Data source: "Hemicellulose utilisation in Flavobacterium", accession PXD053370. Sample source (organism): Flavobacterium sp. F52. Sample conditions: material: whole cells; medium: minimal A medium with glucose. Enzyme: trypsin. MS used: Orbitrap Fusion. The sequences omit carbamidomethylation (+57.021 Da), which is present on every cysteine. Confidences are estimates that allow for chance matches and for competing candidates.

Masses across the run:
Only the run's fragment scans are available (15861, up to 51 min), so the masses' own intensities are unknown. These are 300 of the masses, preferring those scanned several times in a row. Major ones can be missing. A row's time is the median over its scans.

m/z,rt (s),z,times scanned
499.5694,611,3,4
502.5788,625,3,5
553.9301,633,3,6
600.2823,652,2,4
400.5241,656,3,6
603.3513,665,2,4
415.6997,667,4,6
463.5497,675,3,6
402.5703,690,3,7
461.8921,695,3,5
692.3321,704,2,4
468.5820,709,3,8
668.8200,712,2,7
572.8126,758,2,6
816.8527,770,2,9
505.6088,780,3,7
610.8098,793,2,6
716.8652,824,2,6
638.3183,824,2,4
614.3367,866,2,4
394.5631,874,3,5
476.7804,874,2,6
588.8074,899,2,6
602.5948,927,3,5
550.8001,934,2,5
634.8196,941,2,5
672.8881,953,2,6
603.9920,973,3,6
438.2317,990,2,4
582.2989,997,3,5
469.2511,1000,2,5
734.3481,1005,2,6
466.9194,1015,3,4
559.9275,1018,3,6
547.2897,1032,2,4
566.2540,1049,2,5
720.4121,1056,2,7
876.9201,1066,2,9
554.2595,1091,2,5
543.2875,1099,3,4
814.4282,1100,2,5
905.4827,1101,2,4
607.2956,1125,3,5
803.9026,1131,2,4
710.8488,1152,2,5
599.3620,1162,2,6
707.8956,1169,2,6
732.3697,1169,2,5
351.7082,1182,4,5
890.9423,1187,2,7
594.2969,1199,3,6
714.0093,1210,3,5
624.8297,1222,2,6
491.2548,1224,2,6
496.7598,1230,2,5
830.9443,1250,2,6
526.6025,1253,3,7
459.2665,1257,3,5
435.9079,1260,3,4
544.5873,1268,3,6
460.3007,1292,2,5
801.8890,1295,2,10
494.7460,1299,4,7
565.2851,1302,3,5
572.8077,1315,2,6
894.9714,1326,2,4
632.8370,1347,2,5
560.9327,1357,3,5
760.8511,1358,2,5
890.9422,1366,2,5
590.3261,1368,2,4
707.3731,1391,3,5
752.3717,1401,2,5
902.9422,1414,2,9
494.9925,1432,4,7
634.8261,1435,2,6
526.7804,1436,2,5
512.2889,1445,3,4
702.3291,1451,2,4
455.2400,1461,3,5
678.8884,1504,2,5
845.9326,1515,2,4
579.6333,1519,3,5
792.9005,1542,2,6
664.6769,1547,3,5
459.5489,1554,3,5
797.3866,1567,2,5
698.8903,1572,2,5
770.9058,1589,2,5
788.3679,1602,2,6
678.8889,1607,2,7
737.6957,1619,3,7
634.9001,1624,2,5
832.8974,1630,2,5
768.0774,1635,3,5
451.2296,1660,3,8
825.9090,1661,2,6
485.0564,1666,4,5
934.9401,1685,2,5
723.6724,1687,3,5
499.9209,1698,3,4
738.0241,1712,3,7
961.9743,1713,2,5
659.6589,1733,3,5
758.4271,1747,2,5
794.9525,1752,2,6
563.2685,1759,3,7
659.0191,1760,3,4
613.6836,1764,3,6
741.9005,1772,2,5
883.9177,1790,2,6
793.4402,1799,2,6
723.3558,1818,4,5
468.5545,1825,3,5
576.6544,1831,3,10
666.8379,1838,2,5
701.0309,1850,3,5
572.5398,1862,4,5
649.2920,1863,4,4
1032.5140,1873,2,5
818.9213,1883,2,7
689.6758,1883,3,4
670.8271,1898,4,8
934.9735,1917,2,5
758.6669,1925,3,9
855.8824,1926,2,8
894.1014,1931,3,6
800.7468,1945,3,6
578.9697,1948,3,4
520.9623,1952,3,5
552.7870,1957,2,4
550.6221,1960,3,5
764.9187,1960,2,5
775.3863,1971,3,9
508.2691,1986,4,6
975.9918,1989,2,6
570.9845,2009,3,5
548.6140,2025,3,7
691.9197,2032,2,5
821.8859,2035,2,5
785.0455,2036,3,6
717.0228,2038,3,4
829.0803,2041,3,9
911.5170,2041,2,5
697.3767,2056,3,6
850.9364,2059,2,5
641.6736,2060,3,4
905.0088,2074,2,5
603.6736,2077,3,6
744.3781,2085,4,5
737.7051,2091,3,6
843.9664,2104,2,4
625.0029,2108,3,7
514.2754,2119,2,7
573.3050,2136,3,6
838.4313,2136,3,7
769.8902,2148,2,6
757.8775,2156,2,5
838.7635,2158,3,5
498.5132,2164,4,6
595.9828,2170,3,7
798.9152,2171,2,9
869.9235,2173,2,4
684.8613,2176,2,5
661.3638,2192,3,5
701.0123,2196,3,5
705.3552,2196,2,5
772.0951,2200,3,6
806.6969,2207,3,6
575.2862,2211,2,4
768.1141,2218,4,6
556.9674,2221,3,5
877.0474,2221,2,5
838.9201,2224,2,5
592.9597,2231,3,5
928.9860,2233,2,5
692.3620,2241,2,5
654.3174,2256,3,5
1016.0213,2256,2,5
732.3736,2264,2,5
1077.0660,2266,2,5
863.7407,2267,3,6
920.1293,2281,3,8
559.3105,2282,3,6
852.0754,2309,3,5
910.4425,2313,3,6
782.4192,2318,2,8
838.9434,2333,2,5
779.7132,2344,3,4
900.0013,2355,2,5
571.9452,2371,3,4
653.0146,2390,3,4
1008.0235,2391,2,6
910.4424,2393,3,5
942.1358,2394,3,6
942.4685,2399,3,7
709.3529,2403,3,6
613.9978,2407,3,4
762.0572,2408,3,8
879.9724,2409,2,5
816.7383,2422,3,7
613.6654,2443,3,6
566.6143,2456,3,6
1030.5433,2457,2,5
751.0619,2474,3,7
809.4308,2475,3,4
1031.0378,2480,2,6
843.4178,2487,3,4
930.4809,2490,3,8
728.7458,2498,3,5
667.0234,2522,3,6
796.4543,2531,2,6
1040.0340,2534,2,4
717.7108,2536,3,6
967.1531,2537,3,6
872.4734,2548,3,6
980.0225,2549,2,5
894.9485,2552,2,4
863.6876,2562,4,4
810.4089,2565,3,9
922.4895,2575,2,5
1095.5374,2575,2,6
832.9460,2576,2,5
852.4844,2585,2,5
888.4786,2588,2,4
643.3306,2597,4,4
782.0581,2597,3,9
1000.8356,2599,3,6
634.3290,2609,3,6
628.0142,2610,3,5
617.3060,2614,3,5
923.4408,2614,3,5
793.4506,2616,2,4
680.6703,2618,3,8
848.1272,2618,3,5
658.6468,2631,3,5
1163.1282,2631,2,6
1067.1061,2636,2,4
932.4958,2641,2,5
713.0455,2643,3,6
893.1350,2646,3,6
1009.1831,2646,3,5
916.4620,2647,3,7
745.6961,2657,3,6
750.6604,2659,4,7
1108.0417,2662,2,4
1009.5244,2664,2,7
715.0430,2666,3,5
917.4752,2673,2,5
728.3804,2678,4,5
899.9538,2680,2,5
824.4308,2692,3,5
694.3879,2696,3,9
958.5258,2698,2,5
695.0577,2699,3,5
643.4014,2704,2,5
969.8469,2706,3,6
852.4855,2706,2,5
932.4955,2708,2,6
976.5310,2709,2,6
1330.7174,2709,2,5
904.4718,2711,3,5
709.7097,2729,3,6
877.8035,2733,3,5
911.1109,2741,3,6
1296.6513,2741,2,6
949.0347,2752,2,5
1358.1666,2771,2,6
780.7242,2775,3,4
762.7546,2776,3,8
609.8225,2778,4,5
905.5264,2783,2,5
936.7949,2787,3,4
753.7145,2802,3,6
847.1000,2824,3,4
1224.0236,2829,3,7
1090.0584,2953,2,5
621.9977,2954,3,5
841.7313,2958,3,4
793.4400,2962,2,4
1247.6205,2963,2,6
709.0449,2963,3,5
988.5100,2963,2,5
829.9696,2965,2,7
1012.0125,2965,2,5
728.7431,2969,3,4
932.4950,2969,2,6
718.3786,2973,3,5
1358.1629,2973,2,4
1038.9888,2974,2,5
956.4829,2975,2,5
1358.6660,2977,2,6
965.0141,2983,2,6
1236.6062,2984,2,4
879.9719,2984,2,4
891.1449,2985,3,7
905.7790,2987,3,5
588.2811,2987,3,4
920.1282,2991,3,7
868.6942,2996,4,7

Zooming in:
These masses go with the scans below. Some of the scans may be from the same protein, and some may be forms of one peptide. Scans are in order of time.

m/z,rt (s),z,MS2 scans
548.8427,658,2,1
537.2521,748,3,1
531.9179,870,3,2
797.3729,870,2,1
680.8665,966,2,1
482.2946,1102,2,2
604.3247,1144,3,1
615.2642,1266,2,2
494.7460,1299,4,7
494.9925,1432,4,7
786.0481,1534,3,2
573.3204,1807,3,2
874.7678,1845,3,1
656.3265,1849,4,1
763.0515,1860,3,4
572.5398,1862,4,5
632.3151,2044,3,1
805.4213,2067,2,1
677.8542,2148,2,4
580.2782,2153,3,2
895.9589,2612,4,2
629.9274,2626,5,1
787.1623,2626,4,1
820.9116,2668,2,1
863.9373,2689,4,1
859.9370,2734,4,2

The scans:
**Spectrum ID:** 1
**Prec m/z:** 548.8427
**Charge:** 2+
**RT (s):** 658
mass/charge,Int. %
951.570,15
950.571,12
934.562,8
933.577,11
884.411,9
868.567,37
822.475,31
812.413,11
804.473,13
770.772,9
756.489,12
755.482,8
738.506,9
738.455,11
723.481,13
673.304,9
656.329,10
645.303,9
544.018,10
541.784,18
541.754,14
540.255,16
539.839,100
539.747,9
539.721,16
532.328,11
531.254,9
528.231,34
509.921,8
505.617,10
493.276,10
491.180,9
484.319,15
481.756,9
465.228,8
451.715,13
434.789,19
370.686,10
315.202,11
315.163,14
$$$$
Likeliest peptide: EVINRPIKK - very strong
Protein: Aspartate carbamoyltransferase (pyrB, A0ABY0LSF1, Flavobacterium anhuiense)
Annotated peaks:
434.789	y7^2
484.319	y8^2
539.839	precursor-H2O^2
738.455	y6-NH3
755.482	y6
804.473	b7-H2O
822.475	b7
868.567	y7
950.571	b8

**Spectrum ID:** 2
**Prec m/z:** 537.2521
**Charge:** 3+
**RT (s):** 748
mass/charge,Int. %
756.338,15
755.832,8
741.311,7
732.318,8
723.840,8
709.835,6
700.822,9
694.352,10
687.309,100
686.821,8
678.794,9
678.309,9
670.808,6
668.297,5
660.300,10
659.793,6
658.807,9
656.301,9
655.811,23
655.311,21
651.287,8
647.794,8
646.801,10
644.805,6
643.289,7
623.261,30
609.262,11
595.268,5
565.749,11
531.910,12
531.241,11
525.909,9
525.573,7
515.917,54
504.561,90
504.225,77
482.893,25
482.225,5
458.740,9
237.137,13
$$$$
Likeliest peptide: VHKDSERDYWM[Oxidation]K - very strong
Protein: ATP-dependent Clp protease proteolytic subunit (clpP, A0AAC9GH32, Flavobacterium anhuiense)
Annotated peaks:
237.137	b2
504.225	y11^3
504.561	y11^3+i
515.917	precursor-CH4SO^3
531.241	precursor-H2O^3
565.749	y8^2
623.261	y9^2
643.289	y4
655.311	y10-CH4SO^2
655.811	y10-CH4SO^2+i
658.807	b10^2
678.794	y10-NH3^2
687.309	y10^2
723.840	y11-CH4SO^2
732.318	b11^2
755.832	y11^2

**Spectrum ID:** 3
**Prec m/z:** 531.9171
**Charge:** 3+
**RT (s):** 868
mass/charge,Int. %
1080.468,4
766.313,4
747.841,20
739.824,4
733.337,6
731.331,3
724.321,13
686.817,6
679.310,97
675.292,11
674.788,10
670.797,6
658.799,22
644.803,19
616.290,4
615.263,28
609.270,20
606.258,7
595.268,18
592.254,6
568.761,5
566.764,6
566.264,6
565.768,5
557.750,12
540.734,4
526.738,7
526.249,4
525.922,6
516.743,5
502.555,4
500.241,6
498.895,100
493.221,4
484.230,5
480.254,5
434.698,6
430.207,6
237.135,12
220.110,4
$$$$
Compared with scan 2, the neutral mass is about 16.01 Da lighter. Shared peaks include that scan's b2 and b10^2. Shifted by that mass, divided by the ion's charge: that scan's b11^2 to 724.321, y8^2 to 557.750, y9^2 to 615.263, y10^2 to 679.310, y11^2 to 747.841.
Likeliest peptide: VHKDSERDYWMK - very strong
Protein: ATP-dependent Clp protease proteolytic subunit (clpP, A0AAC9GH32, Flavobacterium anhuiense)
Annotated peaks:
237.135	b2
480.254	b4
484.230	b8^2
498.895	y11^3
557.750	y8^2
606.258	y9-H2O^2
615.263	y9^2
658.799	b10^2
670.797	y10-NH3^2
679.310	y10^2
724.321	b11^2
747.841	y11^2

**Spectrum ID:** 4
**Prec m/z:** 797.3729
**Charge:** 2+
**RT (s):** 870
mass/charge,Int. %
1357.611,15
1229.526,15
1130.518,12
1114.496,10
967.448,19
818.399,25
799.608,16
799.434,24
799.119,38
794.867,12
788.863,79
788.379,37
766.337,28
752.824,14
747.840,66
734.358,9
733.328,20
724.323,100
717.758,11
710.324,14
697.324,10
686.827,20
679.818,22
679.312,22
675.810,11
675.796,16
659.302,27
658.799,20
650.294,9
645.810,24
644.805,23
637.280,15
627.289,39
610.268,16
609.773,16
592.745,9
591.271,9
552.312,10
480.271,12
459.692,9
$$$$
Same neutral mass as scan 3, at another charge and at about the same time. Recurring here: scan 3's b10^2, b11^2, y10^2 and y11^2.
Likeliest peptide: VHKDSERDYWMK - very strong
Protein: ATP-dependent Clp protease proteolytic subunit (clpP, A0AAC9GH32, Flavobacterium anhuiense)
Annotated peaks:
610.268	y4-NH3
627.289	y4
650.294	b10-NH3^2
658.799	b10^2
659.302	b10^2+i
679.312	y10^2
679.818	y10^2+i
724.323	b11^2
747.840	y11^2
788.379	precursor-H2O^2
788.863	precursor-NH3^2
967.448	b8
1114.496	y8
1130.518	b9
1229.526	y9
1357.611	y10

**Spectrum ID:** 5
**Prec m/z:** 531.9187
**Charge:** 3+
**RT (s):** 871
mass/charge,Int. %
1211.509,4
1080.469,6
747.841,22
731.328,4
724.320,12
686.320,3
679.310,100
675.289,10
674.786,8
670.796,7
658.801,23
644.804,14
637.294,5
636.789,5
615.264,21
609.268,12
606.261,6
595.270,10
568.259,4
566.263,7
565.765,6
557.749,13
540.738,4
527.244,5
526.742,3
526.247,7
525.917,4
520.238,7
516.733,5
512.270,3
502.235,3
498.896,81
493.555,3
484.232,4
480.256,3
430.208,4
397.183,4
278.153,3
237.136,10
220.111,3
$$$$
Same neutral mass as scan 4, in a different charge state and at about the same time. Shared peaks include scan 4's b10^2, b11^2, y10^2 and y11^2.
Likeliest peptide: VHKDSERDYWMK - very strong
Protein: ATP-dependent Clp protease proteolytic subunit (clpP, A0AAC9GH32, Flavobacterium anhuiense)
Annotated peaks:
237.136	b2
278.153	y2
480.256	b4
484.232	b8^2
498.896	y11^3
525.917	precursor-H2O^3
526.247	precursor-NH3^3
557.749	y8^2
565.765	b9^2
566.263	b9^2+i
606.261	y9-H2O^2
615.264	y9^2
658.801	b10^2
670.796	y10-NH3^2
679.310	y10^2
724.320	b11^2
747.841	y11^2
1211.509	y9-H2O

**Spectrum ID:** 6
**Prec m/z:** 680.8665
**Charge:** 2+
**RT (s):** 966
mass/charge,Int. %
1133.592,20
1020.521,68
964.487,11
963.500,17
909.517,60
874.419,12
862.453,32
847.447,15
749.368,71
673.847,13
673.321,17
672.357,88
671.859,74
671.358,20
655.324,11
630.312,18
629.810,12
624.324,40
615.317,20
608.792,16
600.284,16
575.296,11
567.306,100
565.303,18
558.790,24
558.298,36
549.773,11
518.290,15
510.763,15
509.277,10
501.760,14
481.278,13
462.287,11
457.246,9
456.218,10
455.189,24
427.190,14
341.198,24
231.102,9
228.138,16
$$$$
Likeliest peptide: LNIGTIGHVDHGK - very strong
Protein: Elongation factor Tu (tuf, A0A444W185, Flavobacterium anhuiense)
Annotated peaks:
228.138	b2
341.198	y3
456.218	y4
481.278	b5-H2O
501.760	y10-H2O^2
510.763	y10^2
558.298	y11-H2O^2
558.790	y11-NH3^2
567.306	y11^2
615.317	y12-H2O^2
624.324	y12^2
671.859	precursor-H2O^2
672.357	precursor-NH3^2
749.368	y7
862.453	y8
963.500	y9
1020.521	y10
1133.592	y11

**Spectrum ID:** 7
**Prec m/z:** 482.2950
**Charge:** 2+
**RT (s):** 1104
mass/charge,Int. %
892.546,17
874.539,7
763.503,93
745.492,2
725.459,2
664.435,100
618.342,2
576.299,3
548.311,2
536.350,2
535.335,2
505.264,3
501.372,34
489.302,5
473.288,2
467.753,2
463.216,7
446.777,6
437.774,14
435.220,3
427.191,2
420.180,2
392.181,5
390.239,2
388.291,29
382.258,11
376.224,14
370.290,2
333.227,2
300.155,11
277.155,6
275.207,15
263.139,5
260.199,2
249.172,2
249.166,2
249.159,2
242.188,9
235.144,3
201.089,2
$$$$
Likeliest peptide: AEVYILKK - very strong
Protein: Elongation factor Tu (tuf, A0A444W185, Flavobacterium anhuiense)
Annotated peaks:
201.089	b2
235.144	internal-VY-CO
242.188	internal-LK
249.159	internal-YI-CO
263.139	internal-VY
275.207	y2
277.155	internal-YI
300.155	b3
376.224	internal-VYI
382.258	y6^2
388.291	y3
390.239	internal-YIL
392.181	internal-EVY
435.220	a4
437.774	y7-H2O^2
446.777	y7^2
463.216	b4
473.288	precursor-H2O^2
489.302	internal-VYIL
501.372	y4
505.264	internal-EVYI
576.299	b5
664.435	y5
763.503	y6
874.539	y7-H2O
892.546	y7

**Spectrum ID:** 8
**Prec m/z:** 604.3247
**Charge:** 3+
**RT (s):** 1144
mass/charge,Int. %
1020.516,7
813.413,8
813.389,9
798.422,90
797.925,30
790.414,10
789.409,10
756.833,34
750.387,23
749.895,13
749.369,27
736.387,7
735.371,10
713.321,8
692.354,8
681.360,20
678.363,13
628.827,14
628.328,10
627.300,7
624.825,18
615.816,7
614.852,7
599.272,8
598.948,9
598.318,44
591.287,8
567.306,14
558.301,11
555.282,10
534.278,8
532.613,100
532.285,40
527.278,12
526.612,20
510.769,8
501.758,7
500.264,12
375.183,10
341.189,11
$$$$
Compared with scan 6, this peptide measures about 450.23 Da heavier. The peaks in common include scan 6's y3, y7, y10, y10^2 and y11^2. Shifted by that mass: that scan's b2 to 678.363 (b6 here).
Likeliest peptide: SKPHLN[Deamidated]IGTIGHVDHGK - very strong
Protein: Elongation factor Tu (tuf, A0A444W185, Flavobacterium anhuiense)
Annotated peaks:
341.189	y3
375.183	y7^2
500.264	y14^3
501.758	y10-H2O^2
510.769	y10^2
532.613	y15^3
555.282	y5
558.301	y11-H2O^2
567.306	y11^2
598.318	precursor-H2O^3
615.816	y12-H2O^2
624.825	y12^2
678.363	b6
681.360	y13^2
692.354	y6
749.369	y7
749.895	y14^2
789.409	y15-H2O^2
798.422	y15^2
1020.516	y10

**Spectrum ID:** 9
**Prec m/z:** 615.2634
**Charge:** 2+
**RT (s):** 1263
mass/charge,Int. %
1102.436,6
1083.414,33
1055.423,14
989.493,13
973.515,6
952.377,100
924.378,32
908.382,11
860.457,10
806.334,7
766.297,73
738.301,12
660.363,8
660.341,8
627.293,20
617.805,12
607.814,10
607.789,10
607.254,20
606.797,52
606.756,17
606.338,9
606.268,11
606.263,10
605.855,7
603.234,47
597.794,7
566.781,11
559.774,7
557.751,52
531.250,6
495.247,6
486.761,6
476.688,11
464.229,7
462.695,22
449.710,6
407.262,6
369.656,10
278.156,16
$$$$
Relative to scan 4, the neutral mass is about 364.22 Da lighter. Shared peaks include that scan's y4. Moved by the same mass, divided by the ion's charge: scan 4's b8 to 603.234 (b5 here), b9 to 766.297 (b6 here), b10^2 to 476.688 (b7^2 here).
Likeliest peptide: DSERDYWMK - very strong
Protein: ATP-dependent Clp protease proteolytic subunit (clpP, A0AAC9GH32, Flavobacterium anhuiense)
Annotated peaks:
449.710	y6^2
464.229	y3
476.688	b7^2
557.751	y8^2
603.234	b5
606.263	precursor-H2O^2
606.756	precursor-NH3^2
607.254	precursor-NH3^2+i
627.293	y4
738.301	a6
766.297	b6
924.378	a7
952.377	b7
1055.423	a8
1083.414	b8

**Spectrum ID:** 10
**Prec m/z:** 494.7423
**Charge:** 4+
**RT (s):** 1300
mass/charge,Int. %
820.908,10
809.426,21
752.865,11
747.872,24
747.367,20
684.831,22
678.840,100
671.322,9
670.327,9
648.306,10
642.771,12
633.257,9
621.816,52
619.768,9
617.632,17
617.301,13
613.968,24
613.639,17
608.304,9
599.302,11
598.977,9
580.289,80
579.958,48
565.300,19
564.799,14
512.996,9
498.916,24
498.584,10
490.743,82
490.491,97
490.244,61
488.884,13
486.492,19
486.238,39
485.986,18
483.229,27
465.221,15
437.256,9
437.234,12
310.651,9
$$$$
Likeliest peptide: HTPFHNNYRPQFYVR - strong
Protein: Elongation factor Tu (tuf, A0A444W185, Flavobacterium anhuiense)
Annotated peaks:
310.651	b5^2
437.256	y3
465.221	b4-H2O
483.229	b4
490.244	precursor-H2O^4
490.491	precursor-NH3^4
490.743	precursor-NH3^4+i
498.584	y11^3
564.799	y8^2
579.958	y13^3
580.289	y13^3+i
613.639	y14^3
613.968	y14^3+i
621.816	y9^2
670.327	y10-NH3^2
678.840	y10^2
747.367	y11^2
747.872	y11^2+i
809.426	y6
820.908	y12^2

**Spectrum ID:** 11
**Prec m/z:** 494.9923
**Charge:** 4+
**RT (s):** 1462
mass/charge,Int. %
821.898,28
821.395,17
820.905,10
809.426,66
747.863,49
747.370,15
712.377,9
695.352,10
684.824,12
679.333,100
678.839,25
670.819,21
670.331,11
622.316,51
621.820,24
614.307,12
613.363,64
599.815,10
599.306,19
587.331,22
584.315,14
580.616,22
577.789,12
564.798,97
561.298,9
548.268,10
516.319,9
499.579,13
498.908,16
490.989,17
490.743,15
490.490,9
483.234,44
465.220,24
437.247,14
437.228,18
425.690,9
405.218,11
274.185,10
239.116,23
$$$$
Relative to scan 10, the neutral mass is about 1.00 Da heavier. Shared peaks include that scan's b4, y3, y6 and y8^2. Moved by the same mass, divided by the ion's charge: scan 10's y9^2 to 622.316, y10^2 to 679.333, y11^2 to 747.863, y11^3 to 498.908, y12^2 to 821.395.
Likeliest peptide: HTPFHNN[Deamidated]YRPQFYVR - moderate; else HTPFHN[Deamidated]NYRPQFYVR - very weak
Same sequence; the site is what is uncertain.
Protein: Elongation factor Tu (tuf, A0A444W185, Flavobacterium anhuiense)
Annotated peaks for the leading candidate:
239.116	b2
274.185	y2
405.218	y6^2
437.247	y3
465.220	b11^3
483.234	b4
490.490	precursor-H2O^4
490.743	precursor-NH3^4
498.908	y11^3
564.798	y8^2
584.315	y4
622.316	y9^2
670.819	y10-NH3^2
679.333	y10^2
695.352	y5-NH3
712.377	y5
747.863	y11^2
809.426	y6
821.395	y12^2
821.898	y12^2+i

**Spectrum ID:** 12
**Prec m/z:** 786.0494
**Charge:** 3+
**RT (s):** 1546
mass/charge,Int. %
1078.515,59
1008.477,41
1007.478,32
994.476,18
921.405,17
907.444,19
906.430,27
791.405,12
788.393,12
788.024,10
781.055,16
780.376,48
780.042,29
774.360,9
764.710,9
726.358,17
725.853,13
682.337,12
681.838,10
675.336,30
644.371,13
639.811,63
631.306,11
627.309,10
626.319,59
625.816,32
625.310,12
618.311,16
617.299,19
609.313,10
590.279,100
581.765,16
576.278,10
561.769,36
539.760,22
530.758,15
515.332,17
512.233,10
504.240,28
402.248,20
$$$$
Likeliest peptide: VM[Oxidation]IHQPSGGAQGVATDM[Oxidation]EINLR - very strong
Protein: ATP-dependent Clp protease proteolytic subunit (clpP, A0AAC9GH32, Flavobacterium anhuiense)
Annotated peaks:
402.248	y3
504.240	y8^2
515.332	y4
530.758	y9-H2O^2
539.760	y9^2
561.769	b11^2
581.765	b12-NH3^2
590.279	b12^2
625.310	b5
631.306	b13-NH3^2
639.811	b13^2
644.371	y5
675.336	b14^2
681.838	y12^2
682.337	y12^2+i
725.853	b15^2
726.358	b15^2+i
764.710	precursor-CH4SO^3
774.360	b16-H2O^2
780.042	precursor-H2O^3
780.376	precursor-NH3^3
791.405	y6
906.430	y7
921.405	b18^2
994.476	b10
1007.478	y8
1078.515	y9

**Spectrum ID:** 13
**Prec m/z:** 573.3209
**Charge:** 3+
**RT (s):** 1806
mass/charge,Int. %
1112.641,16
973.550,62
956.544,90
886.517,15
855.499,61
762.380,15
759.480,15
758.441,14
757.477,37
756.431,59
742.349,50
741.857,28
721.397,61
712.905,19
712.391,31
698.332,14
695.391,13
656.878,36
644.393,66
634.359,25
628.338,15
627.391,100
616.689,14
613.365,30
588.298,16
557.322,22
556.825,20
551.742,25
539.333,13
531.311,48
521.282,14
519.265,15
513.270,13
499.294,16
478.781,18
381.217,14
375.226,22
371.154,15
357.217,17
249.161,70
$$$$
Likeliest peptide: YIESLGVTVEPNLRK - very strong
Protein: Aspartate carbamoyltransferase (pyrB, A0ABY0LSF1, Flavobacterium anhuiense)
Annotated peaks:
249.161	a2
478.781	y8^2
556.825	y10^2
557.322	y10^2+i
588.298	b5-H2O
613.365	y11^2
627.391	y5
656.878	y12^2
712.391	y13-H2O^2
721.397	y13^2
756.431	y6
855.499	y7
956.544	y8
1112.641	y10

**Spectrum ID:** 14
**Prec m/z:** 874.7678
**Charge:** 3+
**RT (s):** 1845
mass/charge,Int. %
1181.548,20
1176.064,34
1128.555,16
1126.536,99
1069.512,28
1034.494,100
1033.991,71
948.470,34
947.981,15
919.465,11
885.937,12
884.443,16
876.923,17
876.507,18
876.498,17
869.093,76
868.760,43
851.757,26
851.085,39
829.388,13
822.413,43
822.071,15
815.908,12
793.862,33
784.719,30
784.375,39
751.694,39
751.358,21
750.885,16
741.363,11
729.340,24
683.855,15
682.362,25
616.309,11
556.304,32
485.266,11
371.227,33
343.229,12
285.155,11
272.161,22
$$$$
Likeliest peptide: ASIVNAGDGAHEHPTQALLDSYSIR - strong
Protein: Aspartate carbamoyltransferase (pyrB, A0ABY0LSF1, Flavobacterium anhuiense)
Annotated peaks:
272.161	b3
285.155	internal-VNA
371.227	b4
485.266	b5
556.304	b6
682.362	y12^2
729.340	b15^2
750.885	y13^2
784.375	b16-H2O^2
822.071	y23^3
851.085	y24^3
868.760	precursor-H2O^3
869.093	precursor-NH3^3
876.923	b18-NH3^2
919.465	y16^2
947.981	y17^2
1033.991	y19^2
1034.494	b21-NH3^2
1069.512	y20^2
1126.536	y21^2
1176.064	y22^2

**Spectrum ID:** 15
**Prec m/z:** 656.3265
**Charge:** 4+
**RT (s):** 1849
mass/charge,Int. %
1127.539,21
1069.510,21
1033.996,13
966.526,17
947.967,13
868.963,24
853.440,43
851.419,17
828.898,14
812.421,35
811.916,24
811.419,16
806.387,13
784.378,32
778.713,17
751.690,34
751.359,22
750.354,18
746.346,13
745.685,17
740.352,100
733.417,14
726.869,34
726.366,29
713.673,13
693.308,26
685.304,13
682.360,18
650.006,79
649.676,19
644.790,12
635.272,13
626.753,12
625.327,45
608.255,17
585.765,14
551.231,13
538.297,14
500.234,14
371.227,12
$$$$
The same neutral mass as scan 14, at another charge and at about the same time. The peaks in common include scan 14's b4, y12^2, y17^2, y19^2 and y20^2.
Likeliest peptide: ASIVNAGDGAHEHPTQALLDSYSIR - strong
Protein: Aspartate carbamoyltransferase (pyrB, A0ABY0LSF1, Flavobacterium anhuiense)
Annotated peaks:
371.227	b4
538.297	y4
625.327	y5
682.360	y12^2
740.352	y6
751.359	y21^3
751.690	y21^3+i
784.378	y22^3
828.898	b17^2
853.440	y7
947.967	y17^2
966.526	y8
1033.996	y19^2
1069.510	y20^2

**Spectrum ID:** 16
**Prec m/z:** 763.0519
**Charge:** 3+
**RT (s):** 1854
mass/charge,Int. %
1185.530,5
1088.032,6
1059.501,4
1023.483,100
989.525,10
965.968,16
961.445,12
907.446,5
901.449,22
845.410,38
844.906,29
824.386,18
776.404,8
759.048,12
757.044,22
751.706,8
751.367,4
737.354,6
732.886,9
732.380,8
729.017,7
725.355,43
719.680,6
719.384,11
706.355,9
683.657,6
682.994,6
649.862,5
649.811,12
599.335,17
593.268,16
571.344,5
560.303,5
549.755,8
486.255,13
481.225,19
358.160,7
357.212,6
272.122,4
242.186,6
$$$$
Likeliest peptide: LKDELYNIISHHSGQTFER - very strong
Protein: ATP-dependent Clp protease proteolytic subunit (clpP, A0AAC9GH32, Flavobacterium anhuiense)
Annotated peaks:
242.186	b2
357.212	b3
358.160	internal-DEL
481.225	y8^2
486.255	b4
549.755	y9^2
571.344	a5
593.268	y10^2
599.335	b5
649.811	y11^2
706.355	y12^2
725.355	y18^3
732.380	b12^2
732.886	b12^2+i
737.354	y6
757.044	precursor-H2O^3
824.386	y7
844.906	y14^2
845.410	y14^2+i
901.449	y15^2
961.445	y8
965.968	y16^2
989.525	b8
1023.483	y17^2
1185.530	y10

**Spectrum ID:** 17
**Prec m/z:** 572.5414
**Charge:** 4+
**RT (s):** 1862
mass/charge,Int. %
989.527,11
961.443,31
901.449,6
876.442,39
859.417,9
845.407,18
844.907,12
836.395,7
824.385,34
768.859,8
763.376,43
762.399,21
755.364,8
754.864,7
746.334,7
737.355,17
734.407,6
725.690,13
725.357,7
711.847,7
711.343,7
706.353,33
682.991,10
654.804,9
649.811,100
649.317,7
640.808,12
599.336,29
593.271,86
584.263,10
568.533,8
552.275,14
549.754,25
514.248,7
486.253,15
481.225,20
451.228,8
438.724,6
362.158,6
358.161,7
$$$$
Same neutral mass as scan 16, at another charge and at about the same time. Recurring here: that scan's y8^2, y9^2, y10^2, y11^2, y12^2, y14^2, y15^2 and y18^3.
Likeliest peptide: LKDELYNIISHHSGQTFER - very strong
Protein: ATP-dependent Clp protease proteolytic subunit (clpP, A0AAC9GH32, Flavobacterium anhuiense)
Annotated peaks:
358.161	internal-DEL
362.158	internal-SHH
438.724	b7^2
451.228	y3
481.225	y8^2
486.253	b4
549.754	y9^2
552.275	y4
584.263	y10-H2O^2
593.271	y10^2
599.336	b5
640.808	y11-H2O^2
649.811	y11^2
706.353	y12^2
725.357	y18^3
725.690	y18^3+i
734.407	a6
737.355	y6
754.864	y13-NH3^2
755.364	y13-NH3^2+i
762.399	b6
763.376	y13^2
824.385	y7
836.395	y14-NH3^2
844.907	y14^2
845.407	y14^2+i
859.417	b7-NH3
876.442	b7
901.449	y15^2
961.443	y8
989.527	b8

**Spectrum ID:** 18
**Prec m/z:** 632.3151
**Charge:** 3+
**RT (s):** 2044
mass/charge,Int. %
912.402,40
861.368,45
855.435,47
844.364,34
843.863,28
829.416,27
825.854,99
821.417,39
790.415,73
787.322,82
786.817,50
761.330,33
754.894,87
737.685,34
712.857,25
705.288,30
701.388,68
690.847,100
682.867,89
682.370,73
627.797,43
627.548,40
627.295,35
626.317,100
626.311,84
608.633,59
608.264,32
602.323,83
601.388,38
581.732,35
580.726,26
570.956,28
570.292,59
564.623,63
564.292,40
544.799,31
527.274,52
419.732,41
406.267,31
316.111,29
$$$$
Likeliest peptide: ADEAKEYGMIDEVLRR - strong
Protein: ATP-dependent Clp protease proteolytic subunit (clpP, A0AAC9GH32, Flavobacterium anhuiense)
Annotated peaks:
316.111	b3
527.274	y13^3
544.799	y9^2
570.292	y14^3
608.633	y15^3
626.311	precursor-H2O^3
626.317	y10^2
690.847	y11^2
754.894	y12^2
790.415	y13^2

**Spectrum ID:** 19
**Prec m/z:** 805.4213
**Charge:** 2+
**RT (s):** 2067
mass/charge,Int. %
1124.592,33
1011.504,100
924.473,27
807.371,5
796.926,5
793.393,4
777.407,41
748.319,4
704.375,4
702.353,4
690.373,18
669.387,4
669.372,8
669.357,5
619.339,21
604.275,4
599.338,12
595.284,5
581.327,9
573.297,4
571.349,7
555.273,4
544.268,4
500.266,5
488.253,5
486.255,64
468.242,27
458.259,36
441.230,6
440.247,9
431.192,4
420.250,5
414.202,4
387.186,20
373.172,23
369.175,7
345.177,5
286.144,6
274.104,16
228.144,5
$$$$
Likeliest peptide: LSADVISFSAAQSSVK - very strong
Protein: Aspartate carbamoyltransferase (pyrB, A0ABY0LSF1, Flavobacterium anhuiense)
Annotated peaks:
274.104	internal-SAD
369.175	b4-H2O
373.172	internal-SADV
387.186	b4
458.259	a5
468.242	b5-H2O
486.255	b5
581.327	b6-H2O
599.338	b6
619.339	y6
690.373	y7
777.407	y8
924.473	y9
1011.504	y10
1124.592	y11

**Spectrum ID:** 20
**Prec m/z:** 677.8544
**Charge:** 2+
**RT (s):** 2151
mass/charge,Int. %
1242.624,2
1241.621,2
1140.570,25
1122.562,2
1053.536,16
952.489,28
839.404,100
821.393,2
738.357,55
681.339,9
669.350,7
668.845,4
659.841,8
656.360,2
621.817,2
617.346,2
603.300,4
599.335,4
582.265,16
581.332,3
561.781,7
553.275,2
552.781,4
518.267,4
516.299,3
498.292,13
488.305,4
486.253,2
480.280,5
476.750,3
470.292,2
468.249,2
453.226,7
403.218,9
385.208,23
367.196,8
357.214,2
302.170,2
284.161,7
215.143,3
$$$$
Likeliest peptide: LTSTITGVEMFR - very strong
Protein: Elongation factor Tu (tuf, A0A444W185, Flavobacterium anhuiense)
Annotated peaks:
284.161	b3-H2O
302.170	b3
385.208	b4-H2O
403.218	b4
453.226	y3
476.750	y8^2
488.305	a5
498.292	b5-H2O
516.299	b5
518.267	y9-H2O^2
561.781	y10-H2O^2
582.265	y4
599.335	b6-H2O
617.346	b6
656.360	b7-H2O
668.845	precursor-H2O^2
669.350	precursor-H2O^2+i
681.339	y5
738.357	y6
821.393	y7-H2O
839.404	y7
952.489	y8
1053.536	y9
1122.562	y10-H2O
1140.570	y10
1241.621	y11
1242.624	y11+i

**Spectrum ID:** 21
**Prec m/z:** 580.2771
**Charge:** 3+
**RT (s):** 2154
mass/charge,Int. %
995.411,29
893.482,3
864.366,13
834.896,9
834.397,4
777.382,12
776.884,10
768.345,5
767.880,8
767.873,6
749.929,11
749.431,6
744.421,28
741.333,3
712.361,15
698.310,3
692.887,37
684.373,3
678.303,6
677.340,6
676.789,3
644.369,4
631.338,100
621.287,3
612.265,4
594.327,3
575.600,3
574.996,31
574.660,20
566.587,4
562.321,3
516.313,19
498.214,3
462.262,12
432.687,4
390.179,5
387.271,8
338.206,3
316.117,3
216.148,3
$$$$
Likeliest peptide: ADEAKEYGMIDEVLR - very strong
Protein: ATP-dependent Clp protease proteolytic subunit (clpP, A0AAC9GH32, Flavobacterium anhuiense)
Annotated peaks:
316.117	b3
387.271	y3
432.687	b8^2
498.214	b9^2
516.313	y4
612.265	b11^2
631.338	y5
676.789	b12^2
712.361	y12^2
744.421	y6
767.880	y13-H2O^2
776.884	y13^2
777.382	y13^2+i
834.397	y14^2
864.366	b8
995.411	b9

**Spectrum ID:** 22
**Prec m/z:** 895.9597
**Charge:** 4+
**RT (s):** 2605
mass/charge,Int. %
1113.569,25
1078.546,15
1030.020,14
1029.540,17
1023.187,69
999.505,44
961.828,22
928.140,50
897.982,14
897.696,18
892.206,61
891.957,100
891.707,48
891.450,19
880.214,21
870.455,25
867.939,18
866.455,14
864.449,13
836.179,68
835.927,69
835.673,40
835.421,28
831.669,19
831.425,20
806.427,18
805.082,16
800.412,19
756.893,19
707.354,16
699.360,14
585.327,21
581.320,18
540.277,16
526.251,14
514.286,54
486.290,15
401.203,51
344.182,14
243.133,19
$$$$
Likeliest peptide: IETGVANTGDPVEIIGM[Oxidation]GAEKLTSTITGVEMFRK - weak
Protein: Elongation factor Tu (tuf, A0A444W185, Flavobacterium anhuiense), if the peptide is right
Annotated peaks:
243.133	b2
344.182	b3
401.203	b4
581.320	y4
866.455	y7
891.450	precursor-H2O^4
891.707	precursor-NH3^4
891.957	precursor-NH3^4+i
892.206	precursor-NH3^4+2i
999.505	y18-NH3^2
1113.569	y32^3

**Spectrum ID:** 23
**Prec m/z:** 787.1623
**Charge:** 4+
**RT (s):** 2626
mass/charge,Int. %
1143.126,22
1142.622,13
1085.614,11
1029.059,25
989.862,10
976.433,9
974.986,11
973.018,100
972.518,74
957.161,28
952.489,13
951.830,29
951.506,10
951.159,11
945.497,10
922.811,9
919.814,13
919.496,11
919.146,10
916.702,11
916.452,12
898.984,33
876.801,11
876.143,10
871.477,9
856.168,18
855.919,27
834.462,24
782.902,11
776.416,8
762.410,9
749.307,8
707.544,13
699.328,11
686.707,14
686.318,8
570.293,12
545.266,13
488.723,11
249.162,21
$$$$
Likeliest peptide: YINENDINLIFETADHFKEVINRPIK - strong
Protein: Aspartate carbamoyltransferase (pyrB, A0ABY0LSF1, Flavobacterium anhuiense)
Annotated peaks:
249.162	a2
749.307	b6
782.902	precursor-NH3^4
834.462	y14^2
898.984	y15^2
919.146	y23^3
957.161	y24^3
972.518	y16^2
973.018	y16^2+i
976.433	b8
1029.059	y17^2
1142.622	y19^2
1143.126	y19^2+i

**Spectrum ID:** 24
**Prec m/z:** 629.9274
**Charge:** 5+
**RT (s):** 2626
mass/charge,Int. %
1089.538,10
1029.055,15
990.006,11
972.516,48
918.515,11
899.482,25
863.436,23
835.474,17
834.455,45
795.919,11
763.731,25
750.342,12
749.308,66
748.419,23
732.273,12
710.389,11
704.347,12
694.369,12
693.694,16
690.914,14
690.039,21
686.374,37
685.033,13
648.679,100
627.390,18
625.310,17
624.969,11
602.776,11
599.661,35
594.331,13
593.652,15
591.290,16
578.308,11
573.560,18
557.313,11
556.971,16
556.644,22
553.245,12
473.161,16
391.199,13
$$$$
Same neutral mass as scan 23, in a different charge state and at about the same time. The peaks in common include scan 23's b6, y14^2, y16^2 and y17^2.
Likeliest peptide: YINENDINLIFETADHFKEVINRPIK - strong
Protein: Aspartate carbamoyltransferase (pyrB, A0ABY0LSF1, Flavobacterium anhuiense)
Annotated peaks:
391.199	b3
473.161	internal-NEND
556.644	y14^3
599.661	y15^3
627.390	y5
648.679	y16^3
686.374	y17^3
690.914	y11^2
732.273	b6-NH3
748.419	y12^2
749.308	b6
834.455	y14^2
972.516	y16^2
1029.055	y17^2

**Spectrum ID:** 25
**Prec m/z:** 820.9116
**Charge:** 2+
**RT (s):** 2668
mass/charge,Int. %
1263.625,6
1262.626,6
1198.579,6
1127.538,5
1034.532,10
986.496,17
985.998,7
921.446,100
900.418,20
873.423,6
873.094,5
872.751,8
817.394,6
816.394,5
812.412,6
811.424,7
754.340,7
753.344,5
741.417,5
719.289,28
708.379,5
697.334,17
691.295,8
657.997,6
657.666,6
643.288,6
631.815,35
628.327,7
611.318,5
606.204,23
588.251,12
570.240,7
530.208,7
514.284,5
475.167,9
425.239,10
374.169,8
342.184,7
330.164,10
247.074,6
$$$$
Likeliest peptide: DLTIANIFFENSTR - weak; else DITIANIFFENSTR - weak
The sequence fits with Ile and with Leu.
Protein: Aspartate carbamoyltransferase (pyrB, A0ABY0LSF1, Flavobacterium anhuiense)
Annotated peaks for the leading candidate:
330.164	b3
425.239	b4-H2O
514.284	b5
628.327	b6
741.417	b7
753.344	y6
900.418	y7
1127.538	y9
1198.579	y10

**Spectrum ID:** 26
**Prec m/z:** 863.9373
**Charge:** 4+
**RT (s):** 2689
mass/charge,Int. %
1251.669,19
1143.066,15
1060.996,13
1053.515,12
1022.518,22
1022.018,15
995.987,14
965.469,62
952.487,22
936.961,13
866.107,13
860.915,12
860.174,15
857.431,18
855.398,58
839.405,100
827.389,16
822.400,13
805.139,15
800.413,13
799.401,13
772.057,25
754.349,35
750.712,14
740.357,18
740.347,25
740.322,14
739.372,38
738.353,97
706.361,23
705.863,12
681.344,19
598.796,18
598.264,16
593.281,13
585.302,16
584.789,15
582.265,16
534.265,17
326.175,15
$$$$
Compared with scan 20, the neutral mass is about 2098.03 Da heavier. Shared peaks include scan 20's y4, y5, y6, y7 and y8.
Likeliest peptide: IETGVANTGDPVEIIGM[Oxidation]GAEKLTSTITGVEMFR - weak
Protein: Elongation factor Tu (tuf, A0A444W185, Flavobacterium anhuiense), if the peptide is right
Annotated peaks:
326.175	b3-H2O
582.265	y4
681.344	y5
738.353	y6
839.405	y7
952.487	y8

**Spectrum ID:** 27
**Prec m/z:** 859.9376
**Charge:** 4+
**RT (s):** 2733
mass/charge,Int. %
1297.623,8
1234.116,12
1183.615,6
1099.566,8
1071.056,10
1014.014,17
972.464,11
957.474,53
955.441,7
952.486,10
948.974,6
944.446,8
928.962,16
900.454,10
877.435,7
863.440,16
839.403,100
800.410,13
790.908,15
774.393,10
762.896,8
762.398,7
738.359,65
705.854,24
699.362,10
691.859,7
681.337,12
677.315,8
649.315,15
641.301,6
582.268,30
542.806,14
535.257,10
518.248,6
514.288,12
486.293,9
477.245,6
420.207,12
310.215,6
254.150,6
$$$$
Relative to scan 20, this peptide measures about 2082.03 Da heavier. Recurring here: that scan's y4, y5, y6, y7 and y8.
Likeliest peptide: IETGVANTGDPVEIIGMGAEKLTSTITGVEMFR - weak
Protein: Elongation factor Tu (tuf, A0A444W185, Flavobacterium anhuiense), if the peptide is right
Annotated peaks:
420.207	y7^2
582.268	y4
681.337	y5
738.359	y6
839.403	y7
952.486	y8
1234.116	b25-H2O^2

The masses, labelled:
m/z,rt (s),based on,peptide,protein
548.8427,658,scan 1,EVINRPIKK,pyrB
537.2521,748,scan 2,VHKDSERDYWM[Oxidation]K,clpP
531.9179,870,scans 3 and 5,VHKDSERDYWMK,clpP
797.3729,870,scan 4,VHKDSERDYWMK,clpP
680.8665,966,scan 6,LNIGTIGHVDHGK,tuf
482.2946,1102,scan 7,AEVYILKK,tuf
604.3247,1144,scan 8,SKPHLN[Deamidated]IGTIGHVDHGK,tuf
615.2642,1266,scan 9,DSERDYWMK,clpP
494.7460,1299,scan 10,HTPFHNNYRPQFYVR,tuf
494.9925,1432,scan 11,HTPFHNN[Deamidated]YRPQFYVR (site uncertain),tuf
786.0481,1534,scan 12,VM[Oxidation]IHQPSGGAQGVATDM[Oxidation]EINLR,clpP
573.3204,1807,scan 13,YIESLGVTVEPNLRK,pyrB
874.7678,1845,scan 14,ASIVNAGDGAHEHPTQALLDSYSIR,pyrB
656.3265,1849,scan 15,ASIVNAGDGAHEHPTQALLDSYSIR,pyrB
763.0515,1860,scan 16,LKDELYNIISHHSGQTFER,clpP
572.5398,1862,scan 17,LKDELYNIISHHSGQTFER,clpP
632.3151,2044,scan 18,ADEAKEYGMIDEVLRR,clpP
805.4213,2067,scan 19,LSADVISFSAAQSSVK,pyrB
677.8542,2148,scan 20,LTSTITGVEMFR,tuf
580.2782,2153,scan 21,ADEAKEYGMIDEVLR,clpP
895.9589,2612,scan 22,IETGVANTGDPVEIIGM[Oxidation]GAEKLTSTITGVEMFRK (uncertain),"tuf, if the peptide is right"
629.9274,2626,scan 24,YINENDINLIFETADHFKEVINRPIK,pyrB
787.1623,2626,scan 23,YINENDINLIFETADHFKEVINRPIK,pyrB
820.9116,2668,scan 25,DLTIANIFFENSTR (I or L uncertain),pyrB
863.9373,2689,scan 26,IETGVANTGDPVEIIGM[Oxidation]GAEKLTSTITGVEMFR (uncertain),"tuf, if the peptide is right"
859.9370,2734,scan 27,IETGVANTGDPVEIIGMGAEKLTSTITGVEMFR (uncertain),"tuf, if the peptide is right"

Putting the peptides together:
- Scans 1, 13, 14, 15, 19, 23, 24 and 25: 6 peptides of Aspartate carbamoyltransferase (pyrB, A0ABY0LSF1, Flavobacterium anhuiense). These scans cover residues 14-40, 46-59, 71-86, 125-149 and 198-212 of its 309 residues.
- Scans 2, 3, 4, 5, 9, 12, 16, 17, 18 and 21: 6 peptides of ATP-dependent Clp protease proteolytic subunit (clpP, A0AAC9GH32, Flavobacterium anhuiense). These scans cover residues 151-172 and 177-223 of its 224 residues.
- Scans 6, 7, 8, 10, 11 and 20: 5 peptides of Elongation factor Tu (tuf, A0A444W185, Flavobacterium anhuiense). These scans cover residues 9-25, 253-264, 308-315 and 321-335 of its 395 residues. Scans 22, 26 and 27 may belong here too.